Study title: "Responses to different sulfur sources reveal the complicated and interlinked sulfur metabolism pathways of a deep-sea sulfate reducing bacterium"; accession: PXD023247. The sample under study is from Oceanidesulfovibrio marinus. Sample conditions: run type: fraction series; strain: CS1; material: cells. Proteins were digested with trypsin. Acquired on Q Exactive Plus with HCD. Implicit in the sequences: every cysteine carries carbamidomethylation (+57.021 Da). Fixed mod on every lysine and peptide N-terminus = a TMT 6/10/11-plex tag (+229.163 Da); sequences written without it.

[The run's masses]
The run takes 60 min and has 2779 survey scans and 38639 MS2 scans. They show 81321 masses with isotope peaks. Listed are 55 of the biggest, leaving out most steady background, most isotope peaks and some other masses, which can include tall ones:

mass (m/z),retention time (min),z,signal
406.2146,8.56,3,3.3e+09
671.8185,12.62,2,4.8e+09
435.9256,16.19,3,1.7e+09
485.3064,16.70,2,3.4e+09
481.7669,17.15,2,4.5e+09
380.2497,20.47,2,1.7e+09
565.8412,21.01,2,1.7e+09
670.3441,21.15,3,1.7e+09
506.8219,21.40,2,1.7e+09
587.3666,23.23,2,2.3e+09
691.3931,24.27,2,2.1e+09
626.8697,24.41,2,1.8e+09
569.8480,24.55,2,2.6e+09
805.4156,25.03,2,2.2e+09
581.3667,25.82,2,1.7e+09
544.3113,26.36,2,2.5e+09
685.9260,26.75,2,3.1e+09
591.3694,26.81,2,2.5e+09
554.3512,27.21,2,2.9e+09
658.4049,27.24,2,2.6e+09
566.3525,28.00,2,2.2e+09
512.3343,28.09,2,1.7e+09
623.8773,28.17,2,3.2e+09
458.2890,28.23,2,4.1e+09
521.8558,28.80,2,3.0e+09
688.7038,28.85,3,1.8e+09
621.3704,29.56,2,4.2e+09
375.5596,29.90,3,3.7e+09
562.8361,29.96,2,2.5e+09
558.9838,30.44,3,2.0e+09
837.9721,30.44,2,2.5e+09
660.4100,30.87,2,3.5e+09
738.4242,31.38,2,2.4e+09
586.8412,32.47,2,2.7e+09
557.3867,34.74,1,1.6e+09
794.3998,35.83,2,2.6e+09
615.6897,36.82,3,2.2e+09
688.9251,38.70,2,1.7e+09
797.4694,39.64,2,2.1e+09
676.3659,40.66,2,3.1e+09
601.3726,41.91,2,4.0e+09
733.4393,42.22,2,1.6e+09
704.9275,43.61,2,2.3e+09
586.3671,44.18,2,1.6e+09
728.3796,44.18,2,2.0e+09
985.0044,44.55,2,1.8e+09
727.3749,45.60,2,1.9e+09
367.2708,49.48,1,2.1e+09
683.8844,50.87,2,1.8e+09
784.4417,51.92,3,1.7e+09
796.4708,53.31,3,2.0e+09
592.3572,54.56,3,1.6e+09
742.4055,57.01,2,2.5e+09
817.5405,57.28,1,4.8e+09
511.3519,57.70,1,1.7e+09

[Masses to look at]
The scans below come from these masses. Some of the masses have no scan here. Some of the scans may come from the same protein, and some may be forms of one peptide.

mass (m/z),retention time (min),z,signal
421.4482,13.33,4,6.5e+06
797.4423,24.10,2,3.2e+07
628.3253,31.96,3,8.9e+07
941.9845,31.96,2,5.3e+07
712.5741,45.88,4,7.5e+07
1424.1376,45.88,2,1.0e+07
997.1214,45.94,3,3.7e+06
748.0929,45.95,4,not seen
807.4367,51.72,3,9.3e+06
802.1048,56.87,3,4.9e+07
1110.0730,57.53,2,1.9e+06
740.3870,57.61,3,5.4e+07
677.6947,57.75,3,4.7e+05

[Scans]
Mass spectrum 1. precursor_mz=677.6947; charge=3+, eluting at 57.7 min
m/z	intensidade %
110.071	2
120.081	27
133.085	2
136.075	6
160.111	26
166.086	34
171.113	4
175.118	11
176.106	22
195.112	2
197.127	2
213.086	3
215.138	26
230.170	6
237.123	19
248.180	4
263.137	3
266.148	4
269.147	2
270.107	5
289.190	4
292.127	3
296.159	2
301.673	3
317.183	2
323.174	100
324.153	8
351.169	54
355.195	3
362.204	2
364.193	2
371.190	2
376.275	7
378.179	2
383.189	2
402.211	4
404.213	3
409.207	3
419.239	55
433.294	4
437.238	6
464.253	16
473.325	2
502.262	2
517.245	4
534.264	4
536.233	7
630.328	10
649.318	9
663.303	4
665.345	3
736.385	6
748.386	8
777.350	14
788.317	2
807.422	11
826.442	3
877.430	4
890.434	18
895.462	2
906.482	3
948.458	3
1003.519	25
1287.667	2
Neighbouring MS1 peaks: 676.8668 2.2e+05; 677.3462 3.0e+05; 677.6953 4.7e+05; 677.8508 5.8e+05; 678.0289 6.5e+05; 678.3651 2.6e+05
Peaks accounted for: y(2) +PV = 215.138, y(3) +F = 362.204, b(2) +GD = 402.211, b(3) +D = 517.245, b(4) +L = 630.328, b(6) +PV = 826.442, b(10) = 1287.667, y(2)-H2O = 197.127, b(7)-H2O = 895.462, immonium F = 120.081, cleaved tag = 230.170
Likeliest peptide: GDDLPVSLFNPDGLFPV
Posterior probability: 0.85
From: Pyruvate:ferredoxin oxidoreductase (nifJ, A0ABX6NC80)

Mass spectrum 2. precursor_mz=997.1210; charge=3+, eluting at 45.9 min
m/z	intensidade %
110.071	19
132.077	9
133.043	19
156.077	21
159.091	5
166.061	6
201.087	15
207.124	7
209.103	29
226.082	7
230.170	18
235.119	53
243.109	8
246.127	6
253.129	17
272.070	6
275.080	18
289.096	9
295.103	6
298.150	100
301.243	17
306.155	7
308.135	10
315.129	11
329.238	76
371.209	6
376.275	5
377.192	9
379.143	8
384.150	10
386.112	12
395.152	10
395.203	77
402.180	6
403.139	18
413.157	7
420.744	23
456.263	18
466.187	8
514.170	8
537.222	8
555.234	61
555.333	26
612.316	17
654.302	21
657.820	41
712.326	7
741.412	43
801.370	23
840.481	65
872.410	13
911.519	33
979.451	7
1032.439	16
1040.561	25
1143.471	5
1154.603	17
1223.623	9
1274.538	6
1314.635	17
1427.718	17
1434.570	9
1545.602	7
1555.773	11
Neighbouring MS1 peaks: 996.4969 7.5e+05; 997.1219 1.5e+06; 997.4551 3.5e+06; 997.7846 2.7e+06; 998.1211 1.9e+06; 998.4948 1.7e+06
Peaks accounted for: y(3) +HAA = 298.150, y(4) +P = 395.203, y(5) +C = 555.234, y(6) +V = 654.302, y(7) +F = 801.370, y(8) +A = 872.410, y(9) +C = 1032.439, y(11) +NQ = 1274.538, y(12) +C = 1434.570, b(1) +V = 329.238, b(3) +PE = 555.333, b(4) +W = 741.412, b(5) +V = 840.481, b(6) +A = 911.519, b(7) +E = 1040.561, b(8) +N = 1154.603, b(9) +C = 1314.635, b(10) +I = 1427.718, b(11) +Q = 1555.773, y(4)-H2O = 377.192, y(10)-NH3 = 1143.471, y(13)-NH3 = 1545.602, a(1) = 301.243, internal AE = 201.087, internal PH-CO = 207.124, internal HA = 209.103, internal PH = 235.119, internal NQ = 243.109, internal NC = 275.080, internal QC = 289.096, internal PHA = 306.155, internal AEN = 315.129, internal CAF = 379.143, internal CPH = 395.152, internal CIQ = 402.180, internal QCN = 403.139, internal CPHA = 466.187, internal PEWVAE = 712.326, immonium H = 110.071, immonium C(cam) = 133.043, immonium W = 159.091, cleaved tag = 230.170
Likeliest peptide: VPEWVAENCIQCNQCAFVCPHAA
Posterior probability: 0.99
From: Pyruvate:ferredoxin oxidoreductase (nifJ, A0ABX6NC80)

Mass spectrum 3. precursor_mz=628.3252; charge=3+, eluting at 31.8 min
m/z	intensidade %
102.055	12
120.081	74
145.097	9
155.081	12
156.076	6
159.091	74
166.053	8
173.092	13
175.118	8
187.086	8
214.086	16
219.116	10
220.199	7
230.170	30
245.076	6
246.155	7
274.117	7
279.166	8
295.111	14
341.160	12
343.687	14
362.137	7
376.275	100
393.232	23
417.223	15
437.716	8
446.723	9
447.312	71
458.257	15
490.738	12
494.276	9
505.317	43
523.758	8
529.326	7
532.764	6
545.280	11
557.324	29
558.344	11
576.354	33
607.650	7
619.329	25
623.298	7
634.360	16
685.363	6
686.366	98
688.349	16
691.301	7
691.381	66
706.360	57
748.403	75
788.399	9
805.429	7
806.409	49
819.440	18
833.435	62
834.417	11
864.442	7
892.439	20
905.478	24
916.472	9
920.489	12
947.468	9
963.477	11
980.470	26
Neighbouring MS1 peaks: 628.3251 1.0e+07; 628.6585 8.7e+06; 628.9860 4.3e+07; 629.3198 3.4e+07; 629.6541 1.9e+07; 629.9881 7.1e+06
Peaks accounted for: y(1) +K = 376.275, y(2) +E = 505.317, y(3) +E = 634.360, y(4) +G = 691.381, y(5) +G = 748.403, y(6) +A = 819.440, y(7) +T = 920.489, b(1) +Y = 393.232, b(3) +PE = 619.329, b(4) +S = 706.360, b(5) +W = 892.439, b(6) +A = 963.477, b(4)-H2O = 688.349, a(5) = 864.442, immonium E = 102.055, immonium W = 159.091, cleaved tag = 230.170
Likeliest peptide: YPESWATAGGEEK
Posterior probability: 0.99
From: Pyruvate:ferredoxin oxidoreductase (nifJ, A0ABX6NC80)
Looks chimeric with: NNVEFM[Oxidation]VDDEAK, 3+, precursor 628.99. Ions: y(2) = 447.312, b(2) = 458.257, b(3) = 557.324, y(3) = 576.354, b(4) = 686.366, y(5) = 806.409, b(5) = 833.435, y(6) = 905.478, b(6) = 980.470

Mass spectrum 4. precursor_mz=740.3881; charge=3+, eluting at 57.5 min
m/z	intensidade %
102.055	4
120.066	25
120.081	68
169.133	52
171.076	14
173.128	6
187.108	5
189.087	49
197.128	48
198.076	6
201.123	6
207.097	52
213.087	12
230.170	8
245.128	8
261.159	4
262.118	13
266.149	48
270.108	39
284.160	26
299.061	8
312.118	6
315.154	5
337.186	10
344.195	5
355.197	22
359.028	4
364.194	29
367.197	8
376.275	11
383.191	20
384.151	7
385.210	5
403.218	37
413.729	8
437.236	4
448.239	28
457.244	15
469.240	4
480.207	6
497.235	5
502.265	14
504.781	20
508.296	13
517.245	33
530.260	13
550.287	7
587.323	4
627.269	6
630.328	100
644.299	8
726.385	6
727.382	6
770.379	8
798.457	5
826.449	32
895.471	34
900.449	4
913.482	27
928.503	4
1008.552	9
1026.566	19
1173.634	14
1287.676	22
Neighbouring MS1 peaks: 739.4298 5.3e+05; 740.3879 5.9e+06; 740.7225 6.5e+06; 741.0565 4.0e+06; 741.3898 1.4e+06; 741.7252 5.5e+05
Against scan 1, the neutral mass is about 188.08 Da heavier. Shared peaks include scan 1's b(3), b(4), b(6) and b(10). Shifted by that mass: that scan's y(2) to 403.218 (y(4) here), y(3) to 550.287 (y(5) here).
Peaks accounted for: y(1) +T = 120.066, y(2) +S = 207.097, y(4) +PV = 403.218, y(5) +F = 550.287, b(3) +GDD = 517.245, b(4) +L = 630.328, b(5) +P = 727.382, b(6) +V = 826.449, b(7) +S = 913.482, b(8) +L = 1026.566, b(9) +F = 1173.634, b(10) +N = 1287.676, y(1)-H2O = 102.055, y(2)-H2O = 189.087, y(4)-H2O = 385.210, b(7)-H2O = 895.471, b(8)-H2O = 1008.552, a(6) = 798.457, internal PV-CO = 169.133, internal SL-CO = 173.128, internal VS = 187.108, internal PV = 197.128, internal SL = 201.123, internal PD = 213.087, internal FP = 245.128, internal LF = 261.159, internal FN = 262.118, internal PVS-H2O = 266.149, internal PDG = 270.108, internal PVS = 284.160, internal FPV = 344.195, internal PDGL = 383.191, internal NPDG = 384.151, internal PDGLF = 530.260, immonium F = 120.081, cleaved tag = 230.170
Likeliest peptide: GDDLPVSLFNPDGLFPVST
Posterior probability: 0.99
From: Pyruvate:ferredoxin oxidoreductase (nifJ, A0ABX6NC80)

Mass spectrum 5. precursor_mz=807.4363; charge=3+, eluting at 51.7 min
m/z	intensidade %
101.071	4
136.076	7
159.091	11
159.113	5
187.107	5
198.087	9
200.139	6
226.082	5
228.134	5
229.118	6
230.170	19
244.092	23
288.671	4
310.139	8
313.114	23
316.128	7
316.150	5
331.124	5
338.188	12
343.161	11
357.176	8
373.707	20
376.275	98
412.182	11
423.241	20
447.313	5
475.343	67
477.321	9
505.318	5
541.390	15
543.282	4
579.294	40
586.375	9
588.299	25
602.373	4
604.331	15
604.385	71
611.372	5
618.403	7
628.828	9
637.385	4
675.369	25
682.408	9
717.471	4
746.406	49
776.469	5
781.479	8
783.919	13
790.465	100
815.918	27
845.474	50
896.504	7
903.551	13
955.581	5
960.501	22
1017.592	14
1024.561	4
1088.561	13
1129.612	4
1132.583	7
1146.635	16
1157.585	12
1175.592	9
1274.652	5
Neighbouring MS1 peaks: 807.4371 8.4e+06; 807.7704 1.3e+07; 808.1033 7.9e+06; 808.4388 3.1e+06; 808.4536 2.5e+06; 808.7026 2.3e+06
Peaks accounted for: y(1) +K = 376.275, y(2) +V = 475.343, y(3) +E = 604.385, y(4) +W = 790.465, y(5) +L = 903.551, y(6) +N = 1017.592, y(7) +E = 1146.635, b(3) +M[Oxidation]NI = 604.331, b(4) +A = 675.369, b(5) +A = 746.406, b(6) +V = 845.474, b(7) +D = 960.501, b(8) +Q = 1088.561, b(9) +S = 1175.592, b(10) +V = 1274.652, y(3)-H2O = 586.375, y(7)-NH3 = 1129.612, b(4)-CH4SO = 611.372, b(5)-CH4SO = 682.408, b(6)-CH4SO = 781.479, b(7)-CH4SO = 896.504, b(8)-CH4SO = 1024.561, b(9)-H2O = 1157.585, internal SV-CO = 159.113, internal SV = 187.107, internal NI-CO = 200.139, internal NI = 228.134, internal VE = 229.118, internal DQ = 244.092, internal DQS-H2O = 313.114, internal WE = 316.128, internal SVE = 316.150, internal DQS = 331.124, internal VDQ = 343.161, internal ENL = 357.176, immonium Q = 101.071, immonium W = 159.091, cleaved tag = 230.170
Likeliest peptide: M[Oxidation]NIAAVDQSVENLWEVK
Posterior probability: 0.99
From: Pyruvate:ferredoxin oxidoreductase (nifJ, A0ABX6NC80)

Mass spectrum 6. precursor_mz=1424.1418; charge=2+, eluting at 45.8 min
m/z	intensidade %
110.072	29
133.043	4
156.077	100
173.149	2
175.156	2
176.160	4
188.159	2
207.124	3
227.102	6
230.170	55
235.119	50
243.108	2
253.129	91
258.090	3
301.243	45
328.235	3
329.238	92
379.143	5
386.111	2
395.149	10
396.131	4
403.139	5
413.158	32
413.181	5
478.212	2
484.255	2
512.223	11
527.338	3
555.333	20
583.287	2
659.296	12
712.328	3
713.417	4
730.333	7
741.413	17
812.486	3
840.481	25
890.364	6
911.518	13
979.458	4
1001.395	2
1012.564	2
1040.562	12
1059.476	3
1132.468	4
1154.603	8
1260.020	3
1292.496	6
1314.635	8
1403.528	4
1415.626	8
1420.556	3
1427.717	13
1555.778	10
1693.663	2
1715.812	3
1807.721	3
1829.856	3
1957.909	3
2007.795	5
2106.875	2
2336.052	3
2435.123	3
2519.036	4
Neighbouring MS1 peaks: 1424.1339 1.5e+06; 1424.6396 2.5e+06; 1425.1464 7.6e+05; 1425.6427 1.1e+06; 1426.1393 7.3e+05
Relative to scan 2, the neutral mass is about 142.07 Da lighter. The peaks in common include that scan's b(4), b(5), b(6), b(7), b(8), b(9), b(10) and b(11). Moved by the same mass: scan 2's y(3) to 156.077 (y(1) here), y(4) to 253.129 (y(2) here), y(5) to 413.158 (y(3) here), y(6) to 512.223 (y(4) here), y(7) to 659.296 (y(5) here).
Peaks accounted for: y(1) +H = 156.077, y(2) +P = 253.129, y(3) +C = 413.158, y(4) +V = 512.223, y(5) +F = 659.296, y(6) +A = 730.333, y(7) +C = 890.364, y(9) +NQ = 1132.468, y(10) +C = 1292.496, y(11) +Q = 1420.556, y(13) +CI = 1693.663, y(14) +N = 1807.721, y(16) +AE = 2007.795, y(17) +V = 2106.875, y(20) +PEW = 2519.036, y(20)++ = 1260.020, b(1) +V = 329.238, b(3) +PE = 555.333, b(4) +W = 741.413, b(5) +V = 840.481, b(6) +A = 911.518, b(7) +E = 1040.562, b(8) +N = 1154.603, b(9) +C = 1314.635, b(10) +I = 1427.717, b(11) +Q = 1555.778, b(12) +C = 1715.812, b(13) +N = 1829.856, b(14) +Q = 1957.909, b(17) +CAF = 2336.052, b(18) +V = 2435.123, y(2)-H2O = 235.119, y(3)-H2O = 395.149, y(8)-NH3 = 1001.395, y(11)-NH3 = 1403.528, a(1) = 301.243, a(3) = 527.338, a(4) = 713.417, a(5) = 812.486, a(7) = 1012.564, parent-NH3++ = 1415.626, internal PE = 227.102, internal NQ = 243.108, internal CP = 258.090, internal CAF = 379.143, internal QCN = 403.139, internal PEW = 413.181, internal CAFV = 478.212, internal PEWVA = 583.287, internal PEWVAE = 712.328, immonium H = 110.072, immonium C(cam) = 133.043, cleaved tag = 230.170
Likeliest peptide: VPEWVAENCIQCNQCAFVCPH
Posterior probability: 0.99
From: Pyruvate:ferredoxin oxidoreductase (nifJ, A0ABX6NC80)

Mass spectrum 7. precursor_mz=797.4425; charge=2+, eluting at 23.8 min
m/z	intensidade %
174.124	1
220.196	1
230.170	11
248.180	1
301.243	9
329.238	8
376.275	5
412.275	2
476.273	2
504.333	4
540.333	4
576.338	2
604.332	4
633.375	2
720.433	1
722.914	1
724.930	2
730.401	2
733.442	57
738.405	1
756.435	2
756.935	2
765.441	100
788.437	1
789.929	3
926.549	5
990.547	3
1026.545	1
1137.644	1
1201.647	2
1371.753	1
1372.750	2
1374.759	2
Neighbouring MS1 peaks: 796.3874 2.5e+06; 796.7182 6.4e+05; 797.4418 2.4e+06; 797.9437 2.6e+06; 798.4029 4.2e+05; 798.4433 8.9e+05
Peaks accounted for: y(1) +K = 376.275, y(2) +Q = 504.333, y(3) +E = 633.375, y(6) +PM[Oxidation]L = 990.547, b(1) +V = 329.238, b(2) +M[Oxidation] = 476.273, b(3) +Q = 604.332, y(6)-CH4SO = 926.549, y(8)-CH4SO = 1201.647, b(2)-CH4SO = 412.275, b(3)-CH4SO = 540.333, b(7)-CH4SO = 1026.545, a(1) = 301.243, a(3) = 576.338, parent-CH4SO++ = 765.441, parent-H2O++ = 788.437, cleaved tag = 230.170
Likeliest peptide: VM[Oxidation]QPM[Oxidation]LEQK
Posterior probability: 0.99
From: Pyruvate:ferredoxin oxidoreductase (nifJ, A0ABX6NC80)

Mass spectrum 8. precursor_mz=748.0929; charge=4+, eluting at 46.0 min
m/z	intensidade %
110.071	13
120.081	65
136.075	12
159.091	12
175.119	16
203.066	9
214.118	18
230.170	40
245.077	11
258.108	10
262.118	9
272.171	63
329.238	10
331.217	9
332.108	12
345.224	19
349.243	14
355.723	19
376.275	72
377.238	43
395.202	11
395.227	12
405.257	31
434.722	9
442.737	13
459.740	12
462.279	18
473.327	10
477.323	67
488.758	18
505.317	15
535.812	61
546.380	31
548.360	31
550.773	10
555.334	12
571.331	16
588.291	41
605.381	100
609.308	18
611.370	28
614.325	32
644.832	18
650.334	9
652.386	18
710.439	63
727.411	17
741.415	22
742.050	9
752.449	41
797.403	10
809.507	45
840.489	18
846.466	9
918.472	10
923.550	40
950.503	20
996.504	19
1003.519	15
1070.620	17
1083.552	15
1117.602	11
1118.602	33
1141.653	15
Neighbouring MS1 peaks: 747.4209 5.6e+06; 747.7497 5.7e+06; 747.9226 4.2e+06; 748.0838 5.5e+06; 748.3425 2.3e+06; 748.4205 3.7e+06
Peaks accounted for: y(4) = 395.202, b(1) +V = 329.238, b(3) +PE = 555.334, b(4) +W = 741.415, b(5) +V = 840.489, immonium H = 110.071, immonium F = 120.081, immonium W = 159.091, cleaved tag = 230.170
Likeliest peptide: VPEWVAENCIQCNQCAFVCPHAA
Posterior probability: 0.30
From: Pyruvate:ferredoxin oxidoreductase (nifJ, A0ABX6NC80), if the peptide is right

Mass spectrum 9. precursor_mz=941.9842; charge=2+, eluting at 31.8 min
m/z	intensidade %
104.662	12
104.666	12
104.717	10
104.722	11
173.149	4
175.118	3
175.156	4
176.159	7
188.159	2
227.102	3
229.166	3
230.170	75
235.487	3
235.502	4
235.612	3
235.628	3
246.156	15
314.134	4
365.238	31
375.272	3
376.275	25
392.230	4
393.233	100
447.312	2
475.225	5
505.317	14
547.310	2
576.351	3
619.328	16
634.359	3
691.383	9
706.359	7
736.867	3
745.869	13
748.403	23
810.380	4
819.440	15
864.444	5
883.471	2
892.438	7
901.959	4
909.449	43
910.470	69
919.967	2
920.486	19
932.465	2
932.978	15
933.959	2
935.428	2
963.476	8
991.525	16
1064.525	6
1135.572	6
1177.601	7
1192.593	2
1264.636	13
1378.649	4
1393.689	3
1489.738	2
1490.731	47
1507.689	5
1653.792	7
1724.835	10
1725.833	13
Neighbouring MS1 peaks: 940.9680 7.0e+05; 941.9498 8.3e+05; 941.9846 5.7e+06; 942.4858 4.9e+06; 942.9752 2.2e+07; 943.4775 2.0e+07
Same neutral mass as scan 3, in a different charge state and at about the same time. Recurring here: scan 3's b(6), y(1), y(2), y(3), y(4), y(5), y(6) and y(7).
Peaks accounted for: y(1) +K = 376.275, y(2) +E = 505.317, y(3) +E = 634.359, y(4) +G = 691.383, y(5) +G = 748.403, y(6) +A = 819.440, y(7) +T = 920.486, y(8) +A = 991.525, y(9) +W = 1177.601, y(10) +S = 1264.636, y(11) +E = 1393.689, y(12) +P = 1490.731, y(12)++ = 745.869, b(1) +Y = 393.233, b(3) +PE = 619.328, b(4) +S = 706.359, b(5) +W = 892.438, b(6) +A = 963.476, b(7) +T = 1064.525, b(11) = 1378.649, b(12) +E = 1507.689, y(12)-H2O++ = 736.867, a(1) = 365.238, a(5) = 864.444, parent-H2O++ = 932.978, internal PE = 227.102, internal PES = 314.134, cleaved tag = 230.170
Likeliest peptide: YPESWATAGGEEK
Posterior probability: 0.99
From: Pyruvate:ferredoxin oxidoreductase (nifJ, A0ABX6NC80)

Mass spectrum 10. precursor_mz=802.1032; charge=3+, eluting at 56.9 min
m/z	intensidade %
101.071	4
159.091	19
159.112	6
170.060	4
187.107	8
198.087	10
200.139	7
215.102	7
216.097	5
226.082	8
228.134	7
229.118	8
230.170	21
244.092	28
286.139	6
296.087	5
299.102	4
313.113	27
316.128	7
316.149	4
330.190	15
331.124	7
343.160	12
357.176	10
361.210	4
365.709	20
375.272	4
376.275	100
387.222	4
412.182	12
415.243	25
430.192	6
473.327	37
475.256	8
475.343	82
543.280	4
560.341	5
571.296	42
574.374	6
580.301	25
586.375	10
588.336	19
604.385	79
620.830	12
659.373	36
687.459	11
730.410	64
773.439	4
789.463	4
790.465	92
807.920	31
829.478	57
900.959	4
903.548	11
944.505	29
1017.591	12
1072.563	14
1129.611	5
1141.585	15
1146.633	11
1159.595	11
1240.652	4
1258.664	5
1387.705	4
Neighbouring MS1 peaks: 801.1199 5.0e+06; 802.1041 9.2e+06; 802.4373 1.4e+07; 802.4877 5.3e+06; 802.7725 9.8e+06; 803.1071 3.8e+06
Relative to scan 5, this peptide measures about 16.00 Da lighter. Recurring here: scan 5's y(1), y(2), y(3), y(4), y(5), y(6) and y(7). Moved by the same mass: that scan's b(3) to 588.336, b(4) to 659.373, b(5) to 730.410, b(6) to 829.478, b(7) to 944.505.
Peaks accounted for: y(1) +K = 376.275, y(2) +V = 475.343, y(3) +E = 604.385, y(4) +W = 790.465, y(5) +L = 903.548, y(6) +N = 1017.591, y(7) +E = 1146.633, b(1) +M = 361.210, b(2) +N = 475.256, b(3) +I = 588.336, b(4) +A = 659.373, b(5) +A = 730.410, b(6) +V = 829.478, b(7) +D = 944.505, b(8) +Q = 1072.563, b(9) +S = 1159.595, b(10) +V = 1258.664, b(11) +E = 1387.705, y(3)-H2O = 586.375, y(4)-NH3 = 773.439, y(4)-NH3++ = 387.222, y(7)-NH3 = 1129.611, b(9)-H2O = 1141.585, b(10)-H2O = 1240.652, a(3) = 560.341, internal SV-CO = 159.112, internal SV = 187.107, internal QS-H2O = 198.087, internal NI-CO = 200.139, internal VD = 215.102, internal QS = 216.097, internal NI = 228.134, internal VE = 229.118, internal DQ = 244.092, internal AVD = 286.139, internal DQS-H2O = 313.113, internal WE = 316.128, internal SVE = 316.149, internal DQS = 331.124, internal VDQ = 343.160, internal ENL = 357.176, internal VDQS = 430.192, immonium Q = 101.071, immonium W = 159.091, cleaved tag = 230.170
Likeliest peptide: MNIAAVDQSVENLWEVK
Posterior probability: 0.99
From: Pyruvate:ferredoxin oxidoreductase (nifJ, A0ABX6NC80)

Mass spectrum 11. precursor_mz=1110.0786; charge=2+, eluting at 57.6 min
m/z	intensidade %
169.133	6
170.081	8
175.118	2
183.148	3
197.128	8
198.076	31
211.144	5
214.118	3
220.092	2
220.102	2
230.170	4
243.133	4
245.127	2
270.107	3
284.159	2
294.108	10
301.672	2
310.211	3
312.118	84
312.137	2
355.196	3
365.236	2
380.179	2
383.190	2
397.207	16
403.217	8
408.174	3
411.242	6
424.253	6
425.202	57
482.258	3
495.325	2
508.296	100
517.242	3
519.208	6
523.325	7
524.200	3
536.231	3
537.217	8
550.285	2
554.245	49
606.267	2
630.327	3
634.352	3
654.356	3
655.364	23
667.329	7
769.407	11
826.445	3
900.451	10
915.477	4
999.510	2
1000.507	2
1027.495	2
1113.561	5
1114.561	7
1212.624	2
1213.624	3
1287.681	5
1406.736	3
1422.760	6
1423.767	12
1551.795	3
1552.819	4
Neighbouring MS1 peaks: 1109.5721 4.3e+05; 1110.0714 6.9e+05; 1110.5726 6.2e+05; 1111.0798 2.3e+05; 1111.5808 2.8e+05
The same neutral mass as scan 4, in a different charge state and at about the same time. Shared peaks include scan 4's b(3), b(4), b(6), b(10), y(4) and y(5).
Peaks accounted for: y(4) = 403.217, y(5) +F = 550.285, b(3) +GDD = 517.242, b(4) +L = 630.327, b(6) +PV = 826.445, b(10) = 1287.681, cleaved tag = 230.170
Likeliest peptide: GDDLPVSLFNPDGLFPVST
Posterior probability: 0.60
From: Pyruvate:ferredoxin oxidoreductase (nifJ, A0ABX6NC80), if the peptide is right

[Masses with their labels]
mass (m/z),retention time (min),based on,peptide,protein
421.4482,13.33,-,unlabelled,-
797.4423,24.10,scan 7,VM[Oxidation]QPM[Oxidation]LEQK,nifJ
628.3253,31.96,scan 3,YPESWATAGGEEK,nifJ
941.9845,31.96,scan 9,YPESWATAGGEEK,nifJ
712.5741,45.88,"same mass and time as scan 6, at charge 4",VPEWVAENCIQCNQCAFVCPH,nifJ
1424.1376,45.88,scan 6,VPEWVAENCIQCNQCAFVCPH,nifJ
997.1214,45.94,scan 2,VPEWVAENCIQCNQCAFVCPHAA,nifJ
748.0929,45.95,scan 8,VPEWVAENCIQCNQCAFVCPHAA (only a guess),"nifJ, if the peptide is right"
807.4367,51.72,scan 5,M[Oxidation]NIAAVDQSVENLWEVK,nifJ
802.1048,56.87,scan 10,MNIAAVDQSVENLWEVK,nifJ
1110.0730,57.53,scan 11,GDDLPVSLFNPDGLFPVST (uncertain),"nifJ, if the peptide is right"
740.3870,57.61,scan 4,GDDLPVSLFNPDGLFPVST,nifJ
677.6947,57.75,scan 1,GDDLPVSLFNPDGLFPV,nifJ

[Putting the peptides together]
- Scans 1, 2, 3, 4, 5, 6, 7, 9 and 10: 7 peptides of Pyruvate:ferredoxin oxidoreductase (nifJ, A0ABX6NC80). These scans cover residues 598-627, 639-666 and 678-700 of its 1219 residues. Scans 8 and 11 may belong here too.